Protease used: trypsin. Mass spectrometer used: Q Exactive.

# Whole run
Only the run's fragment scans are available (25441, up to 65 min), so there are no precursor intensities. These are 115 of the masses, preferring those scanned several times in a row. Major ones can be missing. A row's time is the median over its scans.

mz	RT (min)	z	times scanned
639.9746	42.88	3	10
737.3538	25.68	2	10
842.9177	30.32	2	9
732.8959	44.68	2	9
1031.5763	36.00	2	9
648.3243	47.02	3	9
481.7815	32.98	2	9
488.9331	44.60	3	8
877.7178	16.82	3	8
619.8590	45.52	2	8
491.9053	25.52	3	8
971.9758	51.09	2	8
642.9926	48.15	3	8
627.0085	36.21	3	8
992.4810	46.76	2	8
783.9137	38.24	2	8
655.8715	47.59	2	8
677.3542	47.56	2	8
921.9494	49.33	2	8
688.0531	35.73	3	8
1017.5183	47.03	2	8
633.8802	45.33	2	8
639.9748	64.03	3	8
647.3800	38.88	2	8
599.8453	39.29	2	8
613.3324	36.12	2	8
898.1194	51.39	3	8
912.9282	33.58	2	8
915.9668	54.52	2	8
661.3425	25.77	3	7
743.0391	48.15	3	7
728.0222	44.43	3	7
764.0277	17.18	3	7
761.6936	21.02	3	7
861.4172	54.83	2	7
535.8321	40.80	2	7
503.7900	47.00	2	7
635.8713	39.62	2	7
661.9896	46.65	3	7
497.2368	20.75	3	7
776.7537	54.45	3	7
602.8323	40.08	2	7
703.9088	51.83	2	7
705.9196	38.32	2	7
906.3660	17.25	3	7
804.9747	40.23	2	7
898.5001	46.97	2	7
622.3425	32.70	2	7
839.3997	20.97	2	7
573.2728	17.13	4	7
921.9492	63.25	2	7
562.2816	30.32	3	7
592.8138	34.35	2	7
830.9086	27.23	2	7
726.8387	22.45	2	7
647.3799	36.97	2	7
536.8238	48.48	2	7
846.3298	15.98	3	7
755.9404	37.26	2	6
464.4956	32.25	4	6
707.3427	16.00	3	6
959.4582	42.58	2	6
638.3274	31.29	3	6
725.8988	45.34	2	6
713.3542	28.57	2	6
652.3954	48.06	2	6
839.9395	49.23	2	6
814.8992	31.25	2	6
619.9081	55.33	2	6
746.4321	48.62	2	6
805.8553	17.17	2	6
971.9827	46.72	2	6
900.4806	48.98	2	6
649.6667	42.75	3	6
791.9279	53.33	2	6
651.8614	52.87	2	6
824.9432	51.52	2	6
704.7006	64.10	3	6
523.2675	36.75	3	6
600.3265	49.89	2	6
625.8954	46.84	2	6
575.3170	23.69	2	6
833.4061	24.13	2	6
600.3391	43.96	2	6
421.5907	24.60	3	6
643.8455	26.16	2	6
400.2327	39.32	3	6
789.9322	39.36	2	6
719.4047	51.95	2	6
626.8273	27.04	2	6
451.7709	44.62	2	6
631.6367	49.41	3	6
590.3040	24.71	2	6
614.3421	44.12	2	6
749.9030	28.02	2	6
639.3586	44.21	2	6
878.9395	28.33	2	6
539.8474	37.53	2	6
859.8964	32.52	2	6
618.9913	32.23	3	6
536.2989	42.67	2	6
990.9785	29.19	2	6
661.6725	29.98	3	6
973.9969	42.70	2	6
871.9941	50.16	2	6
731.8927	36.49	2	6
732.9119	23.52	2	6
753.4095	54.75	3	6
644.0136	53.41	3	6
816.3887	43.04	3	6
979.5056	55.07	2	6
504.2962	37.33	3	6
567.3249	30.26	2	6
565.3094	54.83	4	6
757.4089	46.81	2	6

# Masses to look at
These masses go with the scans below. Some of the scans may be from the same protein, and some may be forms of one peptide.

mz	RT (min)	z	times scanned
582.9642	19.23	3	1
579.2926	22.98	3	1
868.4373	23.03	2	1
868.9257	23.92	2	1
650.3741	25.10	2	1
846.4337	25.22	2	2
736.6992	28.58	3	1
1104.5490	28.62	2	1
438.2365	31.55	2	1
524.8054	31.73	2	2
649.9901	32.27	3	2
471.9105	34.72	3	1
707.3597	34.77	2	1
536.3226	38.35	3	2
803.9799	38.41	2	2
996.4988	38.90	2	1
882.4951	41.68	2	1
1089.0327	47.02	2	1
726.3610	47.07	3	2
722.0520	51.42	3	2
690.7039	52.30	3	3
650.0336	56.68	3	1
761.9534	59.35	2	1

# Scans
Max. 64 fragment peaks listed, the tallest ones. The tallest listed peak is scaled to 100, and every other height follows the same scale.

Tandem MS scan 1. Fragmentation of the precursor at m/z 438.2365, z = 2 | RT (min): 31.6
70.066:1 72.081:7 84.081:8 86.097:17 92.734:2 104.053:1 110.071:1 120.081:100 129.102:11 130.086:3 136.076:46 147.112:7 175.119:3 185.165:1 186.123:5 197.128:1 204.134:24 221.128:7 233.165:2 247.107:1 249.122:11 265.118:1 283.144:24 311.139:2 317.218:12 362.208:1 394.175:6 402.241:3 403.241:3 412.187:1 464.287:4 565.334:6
Putative IDs: {"FYTFIGK": "99%"}
Fragment matches: 84.081 (Imm-K-NH3); 86.097 (Imm-L/I); 120.081 (Imm-F); 129.102 (y1-H2O); 130.086 (y1-NH3); 136.076 (Imm-Y); 147.112 (y1); 186.123 (y2-H2O); 204.134 (y2); 221.128 (TF-CO internal); 247.107 (YT-H2O internal); 249.122 (TF internal); 265.118 (YT internal); 283.144 (a2); 311.139 (b2); 317.218 (y3); 362.208 (TFI internal); 394.175 (b3-H2O); 412.187 (b3); 464.287 (y4); 565.334 (y5)

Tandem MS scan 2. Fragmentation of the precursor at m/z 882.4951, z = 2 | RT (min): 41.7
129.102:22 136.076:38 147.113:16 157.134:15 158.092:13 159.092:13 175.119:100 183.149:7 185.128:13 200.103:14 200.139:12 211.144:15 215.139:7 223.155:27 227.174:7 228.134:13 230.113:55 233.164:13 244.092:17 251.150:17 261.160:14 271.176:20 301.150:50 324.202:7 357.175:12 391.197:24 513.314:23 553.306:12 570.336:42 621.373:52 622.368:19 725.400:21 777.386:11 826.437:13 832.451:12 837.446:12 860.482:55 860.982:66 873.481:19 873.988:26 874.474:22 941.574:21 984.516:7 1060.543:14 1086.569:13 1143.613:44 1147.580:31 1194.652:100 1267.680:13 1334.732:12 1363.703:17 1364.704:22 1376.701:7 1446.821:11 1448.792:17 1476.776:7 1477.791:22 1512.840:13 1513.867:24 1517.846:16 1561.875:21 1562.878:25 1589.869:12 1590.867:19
Putative IDs: {"TQALRPIFSEYGLIR": "99%"}
Fragment matches: 136.076 (Imm-Y); 157.134 (AL-CO internal); 158.092 (y1-NH3); 175.119 (y1); 183.149 (PI-CO internal); 185.128 (AL internal); 200.103 (QA internal); 211.144 (PI internal); 227.174 (LI internal); 230.113 (b2); 233.164 (IF-CO internal); 261.160 (IF internal); 271.176 (y2-NH3); 301.150 (b3); 553.306 (b5-NH3); 570.336 (b5); 621.373 (y5); 837.446 (y7); 873.481 (precursor-H2O(2+)); 873.988 (precursor-NH3(2+)); 984.516 (y8); 1143.613 (b10); 1194.652 (y10); 1363.703 (b12); 1364.704 (b12 isotope); 1446.821 (y12-NH3); 1448.792 (a13); 1476.776 (b13); 1517.846 (y13-NH3); 1561.875 (a14); 1562.878 (a14 isotope); 1589.869 (b14); 1590.867 (b14 isotope)

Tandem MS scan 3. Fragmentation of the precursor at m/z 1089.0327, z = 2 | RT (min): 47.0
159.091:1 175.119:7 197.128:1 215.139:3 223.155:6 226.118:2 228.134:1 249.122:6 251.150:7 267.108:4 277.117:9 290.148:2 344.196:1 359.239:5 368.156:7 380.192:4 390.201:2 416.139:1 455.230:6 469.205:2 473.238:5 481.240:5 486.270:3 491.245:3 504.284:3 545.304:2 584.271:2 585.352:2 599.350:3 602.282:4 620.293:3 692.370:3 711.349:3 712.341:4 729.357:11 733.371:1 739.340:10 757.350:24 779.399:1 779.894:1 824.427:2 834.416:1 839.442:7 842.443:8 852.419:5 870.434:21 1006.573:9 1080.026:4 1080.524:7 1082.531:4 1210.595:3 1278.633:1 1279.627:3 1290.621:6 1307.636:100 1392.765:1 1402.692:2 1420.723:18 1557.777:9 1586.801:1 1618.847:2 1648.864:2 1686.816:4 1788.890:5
Putative IDs: {"EFITEHLPQNEFFGEALR": "99%"}
Fragment matches: 175.119 (y1); 197.128 (IT-H2O internal); 215.139 (IT internal); 223.155 (HL-CO internal); 226.118 (PQ internal); 249.122 (a2); 251.150 (HL internal); 267.108 (EH internal); 277.117 (b2); 359.239 (y3); 368.156 (TEH internal); 380.192 (EHL internal); 390.201 (b3); 469.205 (PQNE internal); 473.238 (b4-H2O); 481.240 (ITEH internal); 491.245 (b4); 545.304 (y5); 602.282 (b5-H2O); 620.293 (b5); 692.370 (y6); 729.357 (a6); 739.340 (b6-H2O); 757.350 (b6); 779.399 (y13(2+)); 779.894 (y13(2+) isotope); 839.442 (y7); 842.443 (a7); 852.419 (b7-H2O); 870.434 (b7); 1080.026 (precursor-H2O(2+)); 1080.524 (precursor-NH3(2+)); 1082.531 (y9); 1210.595 (y10); 1290.621 (y11-NH3); 1307.636 (y11); 1402.692 (y12-H2O); 1420.723 (y12); 1557.777 (y13); 1686.816 (y14)

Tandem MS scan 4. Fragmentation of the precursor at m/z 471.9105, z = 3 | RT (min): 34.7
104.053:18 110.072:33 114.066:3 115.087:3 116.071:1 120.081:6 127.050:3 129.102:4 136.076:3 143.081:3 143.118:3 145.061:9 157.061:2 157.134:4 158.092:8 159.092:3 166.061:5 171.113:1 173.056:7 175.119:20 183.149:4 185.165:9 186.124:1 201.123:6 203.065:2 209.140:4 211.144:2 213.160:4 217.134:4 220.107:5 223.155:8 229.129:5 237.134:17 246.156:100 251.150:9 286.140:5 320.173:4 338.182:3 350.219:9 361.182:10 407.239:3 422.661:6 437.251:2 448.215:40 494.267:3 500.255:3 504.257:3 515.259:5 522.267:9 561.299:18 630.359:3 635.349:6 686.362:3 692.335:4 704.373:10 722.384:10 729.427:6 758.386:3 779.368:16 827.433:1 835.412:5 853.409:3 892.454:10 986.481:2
Putative IDs: {"DGLVHISMLSDAR": "99%"}
Fragment matches: 104.053 (Imm-M); 110.072 (Imm-H); 143.118 (GL-CO internal); 145.061 (a2); 158.092 (y1-NH3); 171.113 (GL internal); 173.056 (b2); 175.119 (y1); 185.165 (LV-CO internal); 201.123 (IS internal); 203.065 (SD internal); 209.140 (VH-CO internal); 213.160 (LV internal); 223.155 (HI-CO internal); 229.129 (y2-NH3); 237.134 (VH internal); 246.156 (y2); 251.150 (HI internal); 286.140 (b3); 320.173 (HIS-H2O internal); 338.182 (HIS internal); 350.219 (LVH internal); 361.182 (y3); 407.239 (GLVH internal); 437.251 (VHIS internal); 448.215 (y4); 504.257 (b5-H2O); 515.259 (y9(2+)); 522.267 (b5); 561.299 (y5); 635.349 (b6); 692.335 (y6); 704.373 (b7-H2O); 722.384 (b7); 779.368 (y7); 835.412 (b8-H2O); 892.454 (y8)

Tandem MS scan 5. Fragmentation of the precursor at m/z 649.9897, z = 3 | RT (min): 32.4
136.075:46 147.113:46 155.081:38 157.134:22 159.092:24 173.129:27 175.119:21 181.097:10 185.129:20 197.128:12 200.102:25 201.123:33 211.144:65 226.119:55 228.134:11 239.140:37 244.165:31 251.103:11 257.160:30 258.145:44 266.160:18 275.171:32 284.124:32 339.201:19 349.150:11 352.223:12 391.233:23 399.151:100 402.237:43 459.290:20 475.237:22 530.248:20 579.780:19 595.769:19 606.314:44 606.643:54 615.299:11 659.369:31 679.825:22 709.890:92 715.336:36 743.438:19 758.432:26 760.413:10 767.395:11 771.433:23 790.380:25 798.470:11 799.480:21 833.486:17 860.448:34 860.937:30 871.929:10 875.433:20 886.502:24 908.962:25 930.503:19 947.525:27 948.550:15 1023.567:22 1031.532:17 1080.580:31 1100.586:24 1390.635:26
Putative IDs: {"MPGEDPQLGHQVAEALQK": "99%"}
Fragment matches: 147.113 (y1); 257.160 (y2-H2O); 258.145 (y2-NH3); 275.171 (y2); 284.124 (PGE internal); 339.201 (PQL internal); 399.151 (PGED internal); 459.290 (y4); 595.769 (b11(2+)); 606.314 (y17(3+)); 606.643 (y17(3+) isotope); 659.369 (y6); 709.890 (y13(2+)); 758.432 (y7); 767.395 (y14(2+)); 860.448 (y16(2+)); 886.502 (y8); 908.962 (y17(2+)); 1023.567 (y9); 1080.580 (y10)

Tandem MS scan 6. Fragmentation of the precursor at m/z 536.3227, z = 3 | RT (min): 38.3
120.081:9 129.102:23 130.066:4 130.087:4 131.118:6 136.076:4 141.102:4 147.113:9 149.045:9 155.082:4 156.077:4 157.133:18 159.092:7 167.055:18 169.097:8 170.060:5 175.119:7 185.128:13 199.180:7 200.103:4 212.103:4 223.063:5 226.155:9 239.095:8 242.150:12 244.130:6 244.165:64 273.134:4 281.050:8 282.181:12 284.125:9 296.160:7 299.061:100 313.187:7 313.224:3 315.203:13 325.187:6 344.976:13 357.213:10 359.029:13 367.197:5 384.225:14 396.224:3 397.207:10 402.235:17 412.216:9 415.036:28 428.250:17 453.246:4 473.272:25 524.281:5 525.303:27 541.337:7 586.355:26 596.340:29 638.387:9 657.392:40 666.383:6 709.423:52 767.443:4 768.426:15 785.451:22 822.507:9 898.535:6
Putative IDs: {"AIKDPALLQALASAPK": "99%"}
Fragment matches: 129.102 (y1-H2O); 130.087 (y1-NH3); 141.102 (PA-CO internal); 147.113 (y1); 157.133 (a2); 169.097 (PA internal); 185.128 (b2); 200.103 (QA internal); 226.155 (y2-H2O); 242.150 (LQ internal); 244.130 (KD internal); 244.165 (y2); 282.181 (PAL internal); 284.125 (DPA internal); 313.187 (LQA internal); 313.224 (b3); 315.203 (y3); 357.213 (IKD internal); 384.225 (y4-H2O); 397.207 (DPAL internal); 402.235 (y4); 412.216 (KDPA internal); 428.250 (b4); 473.272 (y5); 525.303 (b5); 586.355 (y6); 596.340 (b6); 657.392 (y7); 709.423 (b7); 767.443 (y8-H2O); 768.426 (y8-NH3); 785.451 (y8); 822.507 (b8); 898.535 (y9)

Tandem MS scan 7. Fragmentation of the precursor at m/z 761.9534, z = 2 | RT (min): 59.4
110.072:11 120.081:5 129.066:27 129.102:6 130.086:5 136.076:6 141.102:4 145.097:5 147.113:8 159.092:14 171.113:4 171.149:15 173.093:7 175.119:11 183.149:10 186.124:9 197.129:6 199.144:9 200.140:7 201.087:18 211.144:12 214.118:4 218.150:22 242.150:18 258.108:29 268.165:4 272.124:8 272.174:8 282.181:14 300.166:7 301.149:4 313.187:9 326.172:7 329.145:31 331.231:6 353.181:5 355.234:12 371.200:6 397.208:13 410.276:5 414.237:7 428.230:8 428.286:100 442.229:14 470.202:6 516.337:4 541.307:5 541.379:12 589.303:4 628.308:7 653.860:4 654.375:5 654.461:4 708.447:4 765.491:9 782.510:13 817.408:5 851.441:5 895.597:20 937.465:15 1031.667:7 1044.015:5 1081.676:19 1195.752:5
Putative IDs: {"GAEALWLQLLPLAK": "99%"}
Fragment matches: 129.066 (b2); 129.102 (y1-H2O); 130.086 (y1-NH3); 147.113 (y1); 159.092 (Imm-W); 173.093 (AE-CO internal); 183.149 (LP-CO internal); 200.140 (y2-H2O); 201.087 (AE internal); 211.144 (LP internal); 218.150 (y2); 242.150 (LQ internal); 258.108 (b3); 272.124 (AEA internal); 282.181 (PLA internal); 301.149 (a4); 329.145 (b4); 331.231 (y3); 355.234 (LQL internal); 410.276 (y4-H2O); 414.237 (a5); 428.230 (WLQ internal); 428.286 (y4); 442.229 (b5); 628.308 (b6); 765.491 (y7-NH3); 782.510 (y7); 851.441 (b8-H2O); 895.597 (y8); 1081.676 (y9)

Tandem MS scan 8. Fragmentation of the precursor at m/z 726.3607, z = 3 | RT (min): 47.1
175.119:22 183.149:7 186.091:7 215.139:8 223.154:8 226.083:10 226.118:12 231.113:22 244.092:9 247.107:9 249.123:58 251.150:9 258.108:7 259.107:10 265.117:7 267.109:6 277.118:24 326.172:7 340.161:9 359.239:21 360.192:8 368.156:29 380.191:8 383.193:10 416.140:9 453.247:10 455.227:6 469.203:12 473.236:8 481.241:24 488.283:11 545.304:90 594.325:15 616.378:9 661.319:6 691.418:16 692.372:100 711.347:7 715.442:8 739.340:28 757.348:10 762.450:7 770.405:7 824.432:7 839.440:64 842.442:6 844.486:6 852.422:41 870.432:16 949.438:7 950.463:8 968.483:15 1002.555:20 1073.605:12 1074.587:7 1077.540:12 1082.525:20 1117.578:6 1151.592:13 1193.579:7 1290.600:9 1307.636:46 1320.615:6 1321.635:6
Same neutral mass as scan 3, at another charge and at about the same time. Recurring here: scan 3's b7, y1, y3, y5, y6, y7, y9 and y11.
Putative IDs: {"EFITEHLPQNEFFGEALR": "99%"}
Fragment matches: 175.119 (y1); 215.139 (IT internal); 223.154 (HL-CO internal); 226.083 (NE-H2O internal); 226.118 (PQ internal); 244.092 (NE internal); 249.123 (a2); 251.150 (HL internal); 258.108 (GEA internal); 259.107 (b2-H2O); 267.109 (EH internal); 277.118 (b2); 340.161 (PQN internal); 359.239 (y3); 368.156 (TEH internal); 380.191 (EHL internal); 453.247 (LPQN internal); 469.203 (PQNE internal); 473.236 (b4-H2O); 481.241 (ITEH internal); 488.283 (y4); 545.304 (y5); 692.372 (y6); 739.340 (b6-H2O); 757.348 (b6); 839.440 (y7); 842.442 (a7); 852.422 (b7-H2O); 870.432 (b7); 950.463 (y8-H2O); 968.483 (y8); 1077.540 (b9-H2O); 1082.525 (y9); 1290.600 (y11-NH3); 1307.636 (y11); 1320.615 (b11-H2O)

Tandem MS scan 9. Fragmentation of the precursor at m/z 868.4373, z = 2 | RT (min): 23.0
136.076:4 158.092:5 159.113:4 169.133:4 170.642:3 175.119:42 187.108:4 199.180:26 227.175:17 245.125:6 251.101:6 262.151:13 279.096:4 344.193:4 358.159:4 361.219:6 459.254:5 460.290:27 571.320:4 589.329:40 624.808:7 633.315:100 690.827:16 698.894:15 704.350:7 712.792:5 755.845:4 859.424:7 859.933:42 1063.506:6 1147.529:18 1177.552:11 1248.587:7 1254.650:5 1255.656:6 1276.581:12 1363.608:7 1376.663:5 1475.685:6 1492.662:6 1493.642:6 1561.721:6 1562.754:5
Putative IDs: {"ILEDANGYRDEVVSR": "99%"}
Fragment matches: 136.076 (Imm-Y); 158.092 (y1-NH3); 159.113 (VS-CO internal); 175.119 (y1); 187.108 (VS internal); 199.180 (a2); 227.175 (b2); 245.125 (y2-NH3); 262.151 (y2); 344.193 (y3-NH3); 358.159 (LED internal); 361.219 (y3); 460.290 (y4); 571.320 (y5-H2O); 589.329 (y5); 624.808 (y11-NH3(2+)); 633.315 (y11(2+)); 690.827 (y12(2+)); 704.350 (y6); 859.424 (precursor-H2O(2+)); 1063.506 (y9-NH3); 1147.529 (b10); 1177.552 (y10-NH3); 1248.587 (y11-NH3); 1276.581 (b11); 1363.608 (y12-NH3); 1492.662 (y13-NH3)

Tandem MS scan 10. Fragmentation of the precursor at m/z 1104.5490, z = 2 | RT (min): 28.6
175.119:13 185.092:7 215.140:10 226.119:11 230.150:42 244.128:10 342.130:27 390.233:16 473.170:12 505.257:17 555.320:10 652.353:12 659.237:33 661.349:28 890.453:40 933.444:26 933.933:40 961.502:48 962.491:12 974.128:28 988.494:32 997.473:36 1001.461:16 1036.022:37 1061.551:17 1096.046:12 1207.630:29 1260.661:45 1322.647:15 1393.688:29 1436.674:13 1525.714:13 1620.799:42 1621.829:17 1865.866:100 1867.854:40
Putative IDs: {"LTKPDEMADFVATQGVDKDK": "99%"}
Fragment matches: 215.140 (b2); 230.150 (TK internal); 244.128 (y2-H2O); 342.130 (PDE internal); 390.233 (y3); 473.170 (PDEM internal); 505.257 (y4); 555.320 (b5); 659.237 (PDEMAD internal); 661.349 (y6); 890.453 (y8); 933.444 (y17(2+)); 961.502 (y9); 988.494 (y18-H2O(2+)); 997.473 (y18(2+)); 1001.461 (b9); 1096.046 (precursor-NH3(2+)); 1207.630 (y11); 1322.647 (y12); 1393.688 (y13); 1865.866 (y17)

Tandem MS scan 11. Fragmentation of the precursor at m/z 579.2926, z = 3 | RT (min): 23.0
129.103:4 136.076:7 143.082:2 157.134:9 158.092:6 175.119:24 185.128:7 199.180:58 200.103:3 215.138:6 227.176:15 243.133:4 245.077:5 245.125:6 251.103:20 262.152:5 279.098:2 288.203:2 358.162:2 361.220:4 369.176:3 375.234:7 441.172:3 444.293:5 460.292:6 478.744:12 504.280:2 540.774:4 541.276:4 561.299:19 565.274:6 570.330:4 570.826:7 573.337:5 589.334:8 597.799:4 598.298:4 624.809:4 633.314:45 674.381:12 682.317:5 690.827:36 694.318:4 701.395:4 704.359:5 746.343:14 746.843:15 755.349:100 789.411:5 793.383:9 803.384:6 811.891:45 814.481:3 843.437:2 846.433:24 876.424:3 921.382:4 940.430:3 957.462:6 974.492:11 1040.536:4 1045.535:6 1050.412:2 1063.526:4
The same neutral mass as scan 9, in a different charge state and at about the same time. The peaks in common include scan 9's y1, y2, y3, y4, y5, y6, y11(2+) and y12(2+).
Putative IDs: {"ILEDANGYRDEVVSR": "99%"}
Fragment matches: 136.076 (Imm-Y); 158.092 (y1-NH3); 175.119 (y1); 199.180 (a2); 215.138 (LE-CO internal); 227.176 (b2); 243.133 (LE internal); 245.077 (ED internal); 245.125 (y2-NH3); 262.152 (y2); 358.162 (LED internal); 361.220 (y3); 460.292 (y4); 540.774 (y9(2+)); 541.276 (y9(2+) isotope); 565.274 (b10-H2O(2+)); 589.334 (y5); 597.799 (y10(2+)); 598.298 (y10(2+) isotope); 624.809 (y11-NH3(2+)); 633.314 (y11(2+)); 682.317 (y12-NH3(2+)); 690.827 (y12(2+)); 704.359 (y6); 746.343 (y13-H2O(2+)); 746.843 (y13-NH3(2+)); 755.349 (y13(2+)); 803.384 (y14-NH3(2+)); 811.891 (y14(2+)); 843.437 (y7-NH3); 876.424 (b8); 1063.526 (y9-NH3)

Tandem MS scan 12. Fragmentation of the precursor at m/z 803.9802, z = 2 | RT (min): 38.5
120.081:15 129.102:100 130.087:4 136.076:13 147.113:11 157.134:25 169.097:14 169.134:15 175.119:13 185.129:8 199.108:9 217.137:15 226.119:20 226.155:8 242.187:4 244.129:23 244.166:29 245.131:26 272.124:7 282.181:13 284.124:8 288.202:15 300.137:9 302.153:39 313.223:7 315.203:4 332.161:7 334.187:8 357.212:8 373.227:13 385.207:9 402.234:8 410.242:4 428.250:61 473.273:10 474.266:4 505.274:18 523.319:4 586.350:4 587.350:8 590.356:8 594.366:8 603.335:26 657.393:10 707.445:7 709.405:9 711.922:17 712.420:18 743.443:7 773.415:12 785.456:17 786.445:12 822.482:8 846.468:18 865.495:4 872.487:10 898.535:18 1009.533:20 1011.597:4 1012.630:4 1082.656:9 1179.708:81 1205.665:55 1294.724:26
The same neutral mass as scan 6, at another charge and at about the same time. Recurring here: scan 6's y2, y3, y4, y5, y6, y7, y8 and y9.
Putative IDs: {"AIKDPALLQALASAPK": "99%"}
Fragment matches: 129.102 (y1-H2O); 130.087 (y1-NH3); 147.113 (y1); 157.134 (a2); 185.129 (b2); 226.155 (y2-H2O); 244.166 (y2); 282.181 (PAL internal); 284.124 (DPA internal); 313.223 (b3); 315.203 (y3); 357.212 (IKD internal); 385.207 (y4-NH3); 402.234 (y4); 410.242 (b4-H2O); 428.250 (b4); 473.273 (y5); 586.350 (y6); 590.356 (y12(2+)); 594.366 (b12-H2O(2+)); 657.393 (y7); 711.922 (y14(2+)); 712.420 (y14(2+) isotope); 785.456 (y8); 898.535 (y9); 1082.656 (y11); 1179.708 (y12); 1294.724 (y13)

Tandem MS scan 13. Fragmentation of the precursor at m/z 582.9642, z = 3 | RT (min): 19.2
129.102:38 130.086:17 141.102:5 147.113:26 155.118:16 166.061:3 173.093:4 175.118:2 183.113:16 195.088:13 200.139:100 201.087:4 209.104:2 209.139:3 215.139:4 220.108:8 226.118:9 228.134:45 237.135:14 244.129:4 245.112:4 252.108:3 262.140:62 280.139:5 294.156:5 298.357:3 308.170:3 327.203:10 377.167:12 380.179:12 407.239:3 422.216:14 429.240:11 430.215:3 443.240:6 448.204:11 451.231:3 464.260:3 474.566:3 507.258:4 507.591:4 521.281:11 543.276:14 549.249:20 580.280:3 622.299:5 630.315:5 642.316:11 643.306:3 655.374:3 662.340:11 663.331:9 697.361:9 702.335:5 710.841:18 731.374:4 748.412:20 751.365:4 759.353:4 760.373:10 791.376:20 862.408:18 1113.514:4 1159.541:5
Putative IDs: {"NIVHGINHAEITADDK": "99%"}
Fragment matches: 129.102 (y1-H2O); 130.086 (y1-NH3); 147.113 (y1); 173.093 (TA internal); 195.088 (HG internal); 200.139 (a2); 201.087 (AE internal); 209.104 (HA internal); 209.139 (VH-CO internal); 215.139 (IT internal); 228.134 (b2); 237.135 (VH internal); 244.129 (y2-H2O); 245.112 (y2-NH3); 252.108 (NH internal); 262.140 (y2); 294.156 (VHG internal); 308.170 (HGI internal); 327.203 (b3); 377.167 (y3); 407.239 (IVHG internal); 422.216 (HGIN internal); 443.240 (b8(2+)); 448.204 (y4); 451.231 (HAEI internal); 464.260 (b4); 507.258 (y14(3+)); 507.591 (y14(3+) isotope); 521.281 (b5); 543.276 (b10(2+)); 549.249 (y5); 642.316 (y12(2+)); 662.340 (y6); 702.335 (y13-NH3(2+)); 710.841 (y13(2+)); 731.374 (b7-NH3); 748.412 (b7); 751.365 (y14-H2O(2+)); 760.373 (y14(2+)); 791.376 (y7); 862.408 (y8); 1113.514 (y10)

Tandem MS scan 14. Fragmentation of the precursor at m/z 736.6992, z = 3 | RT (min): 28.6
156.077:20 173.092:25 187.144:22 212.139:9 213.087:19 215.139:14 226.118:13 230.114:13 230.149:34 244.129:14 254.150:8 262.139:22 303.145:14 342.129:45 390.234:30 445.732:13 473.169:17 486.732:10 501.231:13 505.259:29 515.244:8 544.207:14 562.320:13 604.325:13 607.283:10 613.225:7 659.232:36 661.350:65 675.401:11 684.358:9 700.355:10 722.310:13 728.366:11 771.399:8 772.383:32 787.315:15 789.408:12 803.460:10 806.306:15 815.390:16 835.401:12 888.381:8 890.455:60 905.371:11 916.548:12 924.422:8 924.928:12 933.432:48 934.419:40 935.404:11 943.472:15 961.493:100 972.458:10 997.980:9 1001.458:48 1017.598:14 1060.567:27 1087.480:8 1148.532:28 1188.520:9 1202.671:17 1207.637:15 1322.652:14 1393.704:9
Same neutral mass as scan 10, at another charge and at about the same time. The peaks in common include scan 10's y4, y6, y8, y9, y11, y12, y13 and y17(2+).
Putative IDs: {"LTKPDEMADFVATQGVDKDK": "99%"}
Fragment matches: 187.144 (a2); 212.139 (TK-H2O internal); 213.087 (PD internal); 215.139 (b2); 230.114 (TQ internal); 230.149 (TK internal); 244.129 (y2-H2O); 262.139 (y2); 342.129 (PDE internal); 390.234 (y3); 445.732 (y8(2+)); 473.169 (PDEM internal); 501.231 (b9(2+)); 505.259 (y4); 544.207 (PDEMA internal); 604.325 (y5); 659.232 (PDEMAD internal); 661.350 (y6); 684.358 (b6); 771.399 (y7-H2O); 772.383 (y7-NH3); 789.408 (y7); 815.390 (b7); 890.455 (y8); 924.422 (y17-H2O(2+)); 924.928 (y17-NH3(2+)); 933.432 (y17(2+)); 943.472 (y9-H2O); 961.493 (y9); 1001.458 (b9); 1060.567 (y10); 1148.532 (b10); 1207.637 (y11); 1322.652 (y12); 1393.704 (y13)
Probably mixed in: TALTDHLDTMAER, charge 2, m/z 737.35; its peaks: 173.092 (b2); 607.283 (y5); 722.310 (y6); 835.401 (y7); 972.458 (y8); 1087.480 (y9); 1188.520 (y10)

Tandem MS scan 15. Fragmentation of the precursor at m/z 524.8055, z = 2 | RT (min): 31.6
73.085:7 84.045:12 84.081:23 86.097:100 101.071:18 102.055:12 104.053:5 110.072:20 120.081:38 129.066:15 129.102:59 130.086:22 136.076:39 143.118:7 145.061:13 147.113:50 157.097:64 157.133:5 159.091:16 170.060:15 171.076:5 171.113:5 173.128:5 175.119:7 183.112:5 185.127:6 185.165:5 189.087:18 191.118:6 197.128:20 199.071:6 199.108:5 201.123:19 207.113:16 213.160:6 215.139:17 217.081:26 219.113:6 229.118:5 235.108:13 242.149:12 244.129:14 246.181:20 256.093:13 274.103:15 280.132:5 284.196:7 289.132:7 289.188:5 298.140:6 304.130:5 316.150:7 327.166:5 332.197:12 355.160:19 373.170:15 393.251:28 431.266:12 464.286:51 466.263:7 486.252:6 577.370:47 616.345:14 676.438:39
Putative IDs: {"VGSEVIAFVK": "99%"}
Fragment matches: 84.045 (Imm-E-H2O); 84.081 (Imm-K-NH3); 86.097 (Imm-L/I); 102.055 (Imm-E); 120.081 (Imm-F); 129.102 (a2); 130.086 (y1-NH3); 145.061 (GS internal); 147.113 (y1); 157.097 (b2); 157.133 (IA-CO internal); 185.127 (IA internal); 185.165 (VI-CO internal); 189.087 (SE-CO internal); 191.118 (AF-CO internal); 199.071 (SE-H2O internal); 201.123 (EV-CO internal); 213.160 (VI internal); 217.081 (SE internal); 219.113 (AF internal); 229.118 (EV internal); 244.129 (b3); 246.181 (y2); 256.093 (GSE-H2O internal); 274.103 (GSE internal); 284.196 (VIA internal); 289.188 (y5(2+)); 298.140 (SEV-H2O internal); 316.150 (SEV internal); 332.197 (IAF internal); 355.160 (b4-H2O); 373.170 (b4); 393.251 (y3); 431.266 (VIAF internal); 464.286 (y4); 466.263 (y9-H2O(2+)); 577.370 (y5); 676.438 (y6)

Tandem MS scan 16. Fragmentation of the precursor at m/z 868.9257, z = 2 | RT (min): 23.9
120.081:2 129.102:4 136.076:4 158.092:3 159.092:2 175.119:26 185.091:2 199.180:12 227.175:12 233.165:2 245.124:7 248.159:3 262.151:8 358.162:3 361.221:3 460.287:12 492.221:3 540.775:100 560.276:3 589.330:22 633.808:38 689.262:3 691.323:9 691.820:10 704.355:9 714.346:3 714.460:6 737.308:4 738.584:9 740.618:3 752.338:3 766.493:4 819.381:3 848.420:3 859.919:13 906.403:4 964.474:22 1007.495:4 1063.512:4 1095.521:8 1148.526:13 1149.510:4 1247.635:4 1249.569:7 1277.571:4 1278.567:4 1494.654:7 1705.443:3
Against scan 9, the neutral mass is about 0.98 Da heavier. Shared peaks include scan 9's b2, y1, y2, y3, y4, y5 and y6. Moved by the same mass, divided by the ion's charge: that scan's b10 to 1148.526, b11 to 1277.571, y11(2+) to 633.808, y12(2+) to 691.323.
Putative IDs: {"ILEDAN(+0.98)GYRDEVVSR": "99%"}
Fragment matches: 136.076 (Imm-Y); 158.092 (y1-NH3); 175.119 (y1); 199.180 (a2); 227.175 (b2); 245.124 (y2-NH3); 262.151 (y2); 358.162 (LED internal); 361.221 (y3); 460.287 (y4); 492.221 (N(+0.98)GYR internal); 540.775 (y9(2+)); 589.330 (y5); 633.808 (y11(2+)); 691.323 (y12(2+)); 691.820 (y12(2+) isotope); 704.355 (y6); 859.919 (precursor-H2O(2+)); 1063.512 (y9-NH3); 1148.526 (b10); 1249.569 (y11-NH3); 1277.571 (b11); 1278.567 (b11 isotope)

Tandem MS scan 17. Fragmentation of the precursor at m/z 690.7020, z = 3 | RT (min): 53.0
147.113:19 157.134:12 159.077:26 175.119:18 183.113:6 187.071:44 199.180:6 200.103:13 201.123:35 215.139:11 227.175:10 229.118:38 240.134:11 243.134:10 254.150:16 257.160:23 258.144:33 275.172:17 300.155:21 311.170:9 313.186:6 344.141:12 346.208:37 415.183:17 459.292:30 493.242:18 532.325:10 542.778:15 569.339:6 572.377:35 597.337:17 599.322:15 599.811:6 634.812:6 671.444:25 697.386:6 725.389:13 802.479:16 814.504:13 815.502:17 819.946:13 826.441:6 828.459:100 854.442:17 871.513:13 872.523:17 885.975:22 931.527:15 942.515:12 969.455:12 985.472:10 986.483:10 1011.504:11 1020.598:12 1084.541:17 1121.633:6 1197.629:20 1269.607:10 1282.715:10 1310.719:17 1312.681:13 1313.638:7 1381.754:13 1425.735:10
Putative IDs: {"ADLDPTRLEQEMVLLAQK": "99%"}
Fragment matches: 147.113 (y1); 159.077 (a2); 187.071 (b2); 199.180 (LL-CO internal); 200.103 (AQ internal); 201.123 (DL-CO internal); 215.139 (LE-CO internal); 227.175 (LL internal); 229.118 (DL internal); 243.134 (LE internal); 257.160 (y2-H2O); 258.144 (y2-NH3); 275.172 (y2); 300.155 (b3); 313.186 (LAQ internal); 346.208 (y3); 415.183 (b4); 459.292 (y4); 572.377 (y5); 597.337 (PTRLE internal); 634.812 (b11(2+)); 671.444 (y6); 725.389 (PTRLEQ internal); 802.479 (y7); 819.946 (y14-NH3(2+)); 828.459 (y14(2+)); 854.442 (b15-NH3(2+)); 885.975 (y15(2+)); 931.527 (y8); 942.515 (y16(2+)); 1011.504 (b9)

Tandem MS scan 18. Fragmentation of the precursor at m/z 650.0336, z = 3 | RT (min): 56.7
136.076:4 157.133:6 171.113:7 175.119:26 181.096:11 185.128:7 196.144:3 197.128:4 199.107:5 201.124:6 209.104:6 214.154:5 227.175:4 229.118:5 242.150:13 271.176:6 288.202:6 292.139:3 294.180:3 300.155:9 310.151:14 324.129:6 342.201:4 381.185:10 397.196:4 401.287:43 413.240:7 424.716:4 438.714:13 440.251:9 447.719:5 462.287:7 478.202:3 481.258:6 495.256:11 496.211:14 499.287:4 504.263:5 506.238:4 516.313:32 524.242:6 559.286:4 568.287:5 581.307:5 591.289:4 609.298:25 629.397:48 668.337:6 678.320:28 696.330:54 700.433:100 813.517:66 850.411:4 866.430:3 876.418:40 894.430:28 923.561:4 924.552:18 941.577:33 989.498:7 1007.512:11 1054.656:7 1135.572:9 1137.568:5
Putative IDs: {"TAHADLSPTLQLAIDLIR": "99%"}
Fragment matches: 157.133 (LA-CO internal); 171.113 (PT-CO internal); 175.119 (y1); 181.096 (PT-H2O internal); 185.128 (LA internal); 199.107 (PT internal); 201.124 (LS internal); 209.104 (AH internal); 214.154 (LQ-CO internal); 227.175 (LI internal); 229.118 (DL internal); 242.150 (LQ internal); 271.176 (y2-NH3); 288.202 (y2); 292.139 (b3-H2O); 300.155 (ADL internal); 310.151 (b3); 324.129 (HAD internal); 342.201 (IDL internal); 381.185 (b4); 397.196 (b8(2+)); 401.287 (y3); 413.240 (LAID internal); 438.714 (b9-H2O(2+)); 440.251 (PTLQ internal); 447.719 (b9(2+)); 462.287 (y8-H2O(2+)); 478.202 (b5-H2O); 495.256 (b10-H2O(2+)); 496.211 (b5); 499.287 (y4-NH3); 504.263 (b10(2+)); 516.313 (y4); 559.286 (b11-H2O(2+)); 568.287 (b11(2+)); 581.307 (a6); 591.289 (b6-H2O); 609.298 (b6); 629.397 (y5); 668.337 (a7); 678.320 (b7-H2O); 696.330 (b7); 700.433 (y6); 813.517 (y7); 866.430 (a9); 876.418 (b9-H2O); 894.430 (b9); 923.561 (y8-H2O); 924.552 (y8-NH3); 941.577 (y8); 989.498 (b10-H2O); 1007.512 (b10); 1054.656 (y9); 1135.572 (b11)

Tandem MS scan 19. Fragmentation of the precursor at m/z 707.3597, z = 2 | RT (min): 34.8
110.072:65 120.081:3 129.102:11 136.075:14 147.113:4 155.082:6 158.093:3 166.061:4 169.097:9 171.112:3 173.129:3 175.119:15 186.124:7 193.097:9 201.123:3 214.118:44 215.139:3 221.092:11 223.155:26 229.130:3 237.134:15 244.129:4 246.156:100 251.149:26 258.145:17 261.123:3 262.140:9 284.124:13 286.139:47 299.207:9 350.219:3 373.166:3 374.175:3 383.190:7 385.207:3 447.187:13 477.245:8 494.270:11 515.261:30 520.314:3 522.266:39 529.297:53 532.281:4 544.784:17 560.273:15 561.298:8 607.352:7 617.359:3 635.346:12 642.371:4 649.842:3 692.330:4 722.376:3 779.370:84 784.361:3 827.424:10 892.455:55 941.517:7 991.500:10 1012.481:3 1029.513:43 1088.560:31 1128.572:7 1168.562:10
Same neutral mass as scan 4, at another charge and at about the same time. Recurring here: that scan's b6, b7, y1, y2, y5, y7, y8 and y9(2+).
Putative IDs: {"DGLVHISMLSDAR": "99%"}
Fragment matches: 110.072 (Imm-H); 158.093 (y1-NH3); 171.112 (GL internal); 173.129 (IS-CO internal); 175.119 (y1); 201.123 (IS internal); 223.155 (HI-CO internal); 229.130 (y2-NH3); 237.134 (VH internal); 246.156 (y2); 251.149 (HI internal); 258.145 (a3); 286.139 (b3); 350.219 (LVH internal); 385.207 (b4); 447.187 (MLSD internal); 494.270 (a5); 515.261 (y9(2+)); 522.266 (b5); 561.298 (y5); 607.352 (a6); 635.346 (b6); 649.842 (y12(2+)); 722.376 (b7); 779.370 (y7); 892.455 (y8); 1012.481 (y9-NH3); 1029.513 (y9); 1128.572 (y10); 1168.562 (b11)
Probably mixed in: GGVIPGEYIPAVDK, charge 2, m/z 707.88; its peaks: 147.113 (y1); 214.118 (b3); 262.140 (y2); 529.297 (y5); 991.500 (y9); 1088.560 (y10)

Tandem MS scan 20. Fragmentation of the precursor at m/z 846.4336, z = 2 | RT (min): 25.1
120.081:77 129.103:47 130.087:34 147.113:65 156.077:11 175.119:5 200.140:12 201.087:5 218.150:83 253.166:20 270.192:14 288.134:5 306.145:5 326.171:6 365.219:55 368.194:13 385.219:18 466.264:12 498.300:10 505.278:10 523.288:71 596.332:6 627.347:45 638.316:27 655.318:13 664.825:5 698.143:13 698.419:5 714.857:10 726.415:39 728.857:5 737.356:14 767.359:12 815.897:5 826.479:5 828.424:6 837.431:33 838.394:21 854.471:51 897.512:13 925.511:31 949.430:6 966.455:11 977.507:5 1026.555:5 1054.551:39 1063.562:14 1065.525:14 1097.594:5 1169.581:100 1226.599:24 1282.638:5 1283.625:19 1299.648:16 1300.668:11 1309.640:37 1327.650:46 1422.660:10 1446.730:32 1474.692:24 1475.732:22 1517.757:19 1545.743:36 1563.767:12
Putative IDs: {"LRDLEVQAEDGTFAK": "99%"}
Fragment matches: 120.081 (Imm-F); 129.103 (y1-H2O); 130.087 (y1-NH3); 147.113 (y1); 200.140 (y2-H2O); 201.087 (AE internal); 218.150 (y2); 253.166 (b2-NH3); 270.192 (b2); 288.134 (GTF-H2O internal); 306.145 (GTF internal); 365.219 (y3); 368.194 (b3-NH3); 385.219 (b3); 466.264 (y4); 498.300 (b4); 505.278 (y5-H2O); 523.288 (y5); 627.347 (b5); 638.316 (y6); 655.318 (b12-H2O(2+)); 698.419 (a6); 726.415 (b6); 728.857 (b13-H2O(2+)); 767.359 (y7); 826.479 (a7); 837.431 (precursor-H2O(2+)); 838.394 (y8); 854.471 (b7); 897.512 (a8); 925.511 (b8); 949.430 (y9-NH3); 966.455 (y9); 1026.555 (a9); 1054.551 (b9); 1065.525 (y10); 1169.581 (b10); 1226.599 (b11); 1299.648 (a12); 1309.640 (b12-H2O); 1327.650 (b12); 1422.660 (y13); 1517.757 (a14); 1545.743 (b14)

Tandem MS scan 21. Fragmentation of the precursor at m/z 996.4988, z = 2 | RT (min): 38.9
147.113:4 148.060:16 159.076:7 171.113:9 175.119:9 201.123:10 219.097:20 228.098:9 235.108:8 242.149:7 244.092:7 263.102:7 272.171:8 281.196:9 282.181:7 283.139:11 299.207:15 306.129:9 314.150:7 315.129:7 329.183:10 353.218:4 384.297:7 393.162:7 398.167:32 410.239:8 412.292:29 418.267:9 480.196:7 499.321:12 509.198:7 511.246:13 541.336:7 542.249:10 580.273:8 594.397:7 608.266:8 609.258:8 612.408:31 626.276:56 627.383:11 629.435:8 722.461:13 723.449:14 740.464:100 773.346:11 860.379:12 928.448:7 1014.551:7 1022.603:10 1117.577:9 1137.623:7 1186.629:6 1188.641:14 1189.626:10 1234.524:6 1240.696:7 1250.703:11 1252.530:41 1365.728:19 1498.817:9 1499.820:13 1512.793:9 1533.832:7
Putative IDs: {"KAVISLQPGQDLDFSSSAE": "99%"}
Fragment matches: 148.060 (y1); 159.076 (SA internal); 171.113 (AV internal); 201.123 (IS internal); 219.097 (y2); 235.108 (FS internal); 242.149 (LQ internal); 244.092 (QD internal); 263.102 (DF internal); 281.196 (b3-H2O); 282.181 (b3-NH3); 283.139 (QPG internal); 299.207 (b3); 306.129 (y3); 329.183 (SLQ internal); 384.297 (a4); 393.162 (y4); 398.167 (PGQD internal); 412.292 (b4); 480.196 (y5); 499.321 (b5); 511.246 (PGQDL internal); 594.397 (b6-H2O); 609.258 (y6-H2O); 612.408 (b6); 626.276 (PGQDLD internal); 722.461 (b7-H2O); 723.449 (b7-NH3); 740.464 (b7); 1022.603 (b10); 1137.623 (b11); 1234.524 (y12-H2O); 1250.703 (b12); 1252.530 (y12); 1365.728 (b13); 1512.793 (b14)

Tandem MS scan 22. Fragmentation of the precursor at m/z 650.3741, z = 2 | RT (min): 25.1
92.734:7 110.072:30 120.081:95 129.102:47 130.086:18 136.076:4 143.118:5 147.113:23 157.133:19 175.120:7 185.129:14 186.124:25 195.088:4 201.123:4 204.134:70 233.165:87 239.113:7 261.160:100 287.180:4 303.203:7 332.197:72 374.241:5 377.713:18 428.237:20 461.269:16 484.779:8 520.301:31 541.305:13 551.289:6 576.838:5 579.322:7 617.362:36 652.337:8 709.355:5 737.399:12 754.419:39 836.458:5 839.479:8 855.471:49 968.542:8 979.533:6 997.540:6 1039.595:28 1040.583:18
Putative IDs: {"FLAITHGVSAVGK": "99%"}
Fragment matches: 110.072 (Imm-H); 120.081 (Imm-F); 129.102 (y1-H2O); 130.086 (y1-NH3); 147.113 (y1); 157.133 (LA-CO internal); 185.129 (LA internal); 186.124 (y2-H2O); 195.088 (HG internal); 204.134 (y2); 233.165 (a2); 239.113 (TH internal); 261.160 (b2); 303.203 (y3); 332.197 (b3); 374.241 (y4); 377.713 (y8(2+)); 428.237 (y9(2+)); 461.269 (y5); 484.779 (y10(2+)); 520.301 (y11(2+)); 576.838 (y12(2+)); 617.362 (y7); 737.399 (y8-NH3); 754.419 (y8); 839.479 (b8); 855.471 (y9); 968.542 (y10); 979.533 (b10-H2O); 997.540 (b10); 1039.595 (y11)

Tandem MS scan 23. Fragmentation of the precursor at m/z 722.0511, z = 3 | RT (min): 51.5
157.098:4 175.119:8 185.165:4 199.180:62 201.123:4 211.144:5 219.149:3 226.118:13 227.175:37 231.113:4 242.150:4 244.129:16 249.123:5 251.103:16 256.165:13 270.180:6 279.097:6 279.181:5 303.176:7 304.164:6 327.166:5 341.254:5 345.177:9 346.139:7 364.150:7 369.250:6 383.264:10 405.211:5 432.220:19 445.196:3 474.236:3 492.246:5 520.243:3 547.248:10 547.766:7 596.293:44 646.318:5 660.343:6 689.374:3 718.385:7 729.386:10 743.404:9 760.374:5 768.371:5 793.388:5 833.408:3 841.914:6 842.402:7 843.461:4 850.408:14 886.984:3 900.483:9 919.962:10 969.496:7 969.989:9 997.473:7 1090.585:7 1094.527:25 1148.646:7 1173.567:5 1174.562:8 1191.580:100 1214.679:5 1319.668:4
Putative IDs: {"LIVGVFTDKPPFGFVN(+0.98)EAGR": "99%"}
Fragment matches: 157.098 (VG internal); 175.119 (y1); 199.180 (a2); 227.175 (b2); 231.113 (FT-H2O internal); 244.129 (DK internal); 249.123 (FT internal); 256.165 (VGV internal); 270.180 (IVG internal); 303.176 (y3); 304.164 (GVF internal); 327.166 (TDK-H2O internal); 345.177 (TDK internal); 346.139 (FTD-H2O internal); 364.150 (FTD internal); 369.250 (IVGV internal); 383.264 (b4); 405.211 (GVFT internal); 432.220 (y4); 492.246 (FTDK internal); 547.248 (y5); 547.766 (y10(2+)); 596.293 (y11(2+)); 646.318 (y6); 660.343 (y12(2+)); 768.371 (y14(2+)); 793.388 (y7); 833.408 (y15-NH3(2+)); 841.914 (y15(2+)); 850.408 (y8); 919.962 (y17(2+)); 969.496 (y18(2+)); 969.989 (y18(2+) isotope); 997.473 (y9); 1094.527 (y10); 1173.567 (y11-H2O); 1174.562 (y11-NH3); 1191.580 (y11); 1319.668 (y12)

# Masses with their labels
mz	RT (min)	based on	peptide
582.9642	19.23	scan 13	NIVHGINHAEITADDK
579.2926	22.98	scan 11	ILEDANGYRDEVVSR
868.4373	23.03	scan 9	ILEDANGYRDEVVSR
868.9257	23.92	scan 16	ILEDAN(+0.98)GYRDEVVSR
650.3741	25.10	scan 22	FLAITHGVSAVGK
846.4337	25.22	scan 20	LRDLEVQAEDGTFAK
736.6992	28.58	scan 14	LTKPDEMADFVATQGVDKDK
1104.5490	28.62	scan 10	LTKPDEMADFVATQGVDKDK
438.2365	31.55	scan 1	FYTFIGK
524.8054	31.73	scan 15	VGSEVIAFVK
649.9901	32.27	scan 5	MPGEDPQLGHQVAEALQK
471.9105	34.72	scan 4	DGLVHISMLSDAR
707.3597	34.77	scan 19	DGLVHISMLSDAR
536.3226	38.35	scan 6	AIKDPALLQALASAPK
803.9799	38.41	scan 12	AIKDPALLQALASAPK
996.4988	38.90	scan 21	KAVISLQPGQDLDFSSSAE
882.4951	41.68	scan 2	TQALRPIFSEYGLIR
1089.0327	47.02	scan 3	EFITEHLPQNEFFGEALR
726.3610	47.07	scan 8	EFITEHLPQNEFFGEALR
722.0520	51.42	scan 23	LIVGVFTDKPPFGFVN(+0.98)EAGR
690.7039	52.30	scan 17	ADLDPTRLEQEMVLLAQK
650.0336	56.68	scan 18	TAHADLSPTLQLAIDLIR
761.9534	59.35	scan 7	GAEALWLQLLPLAK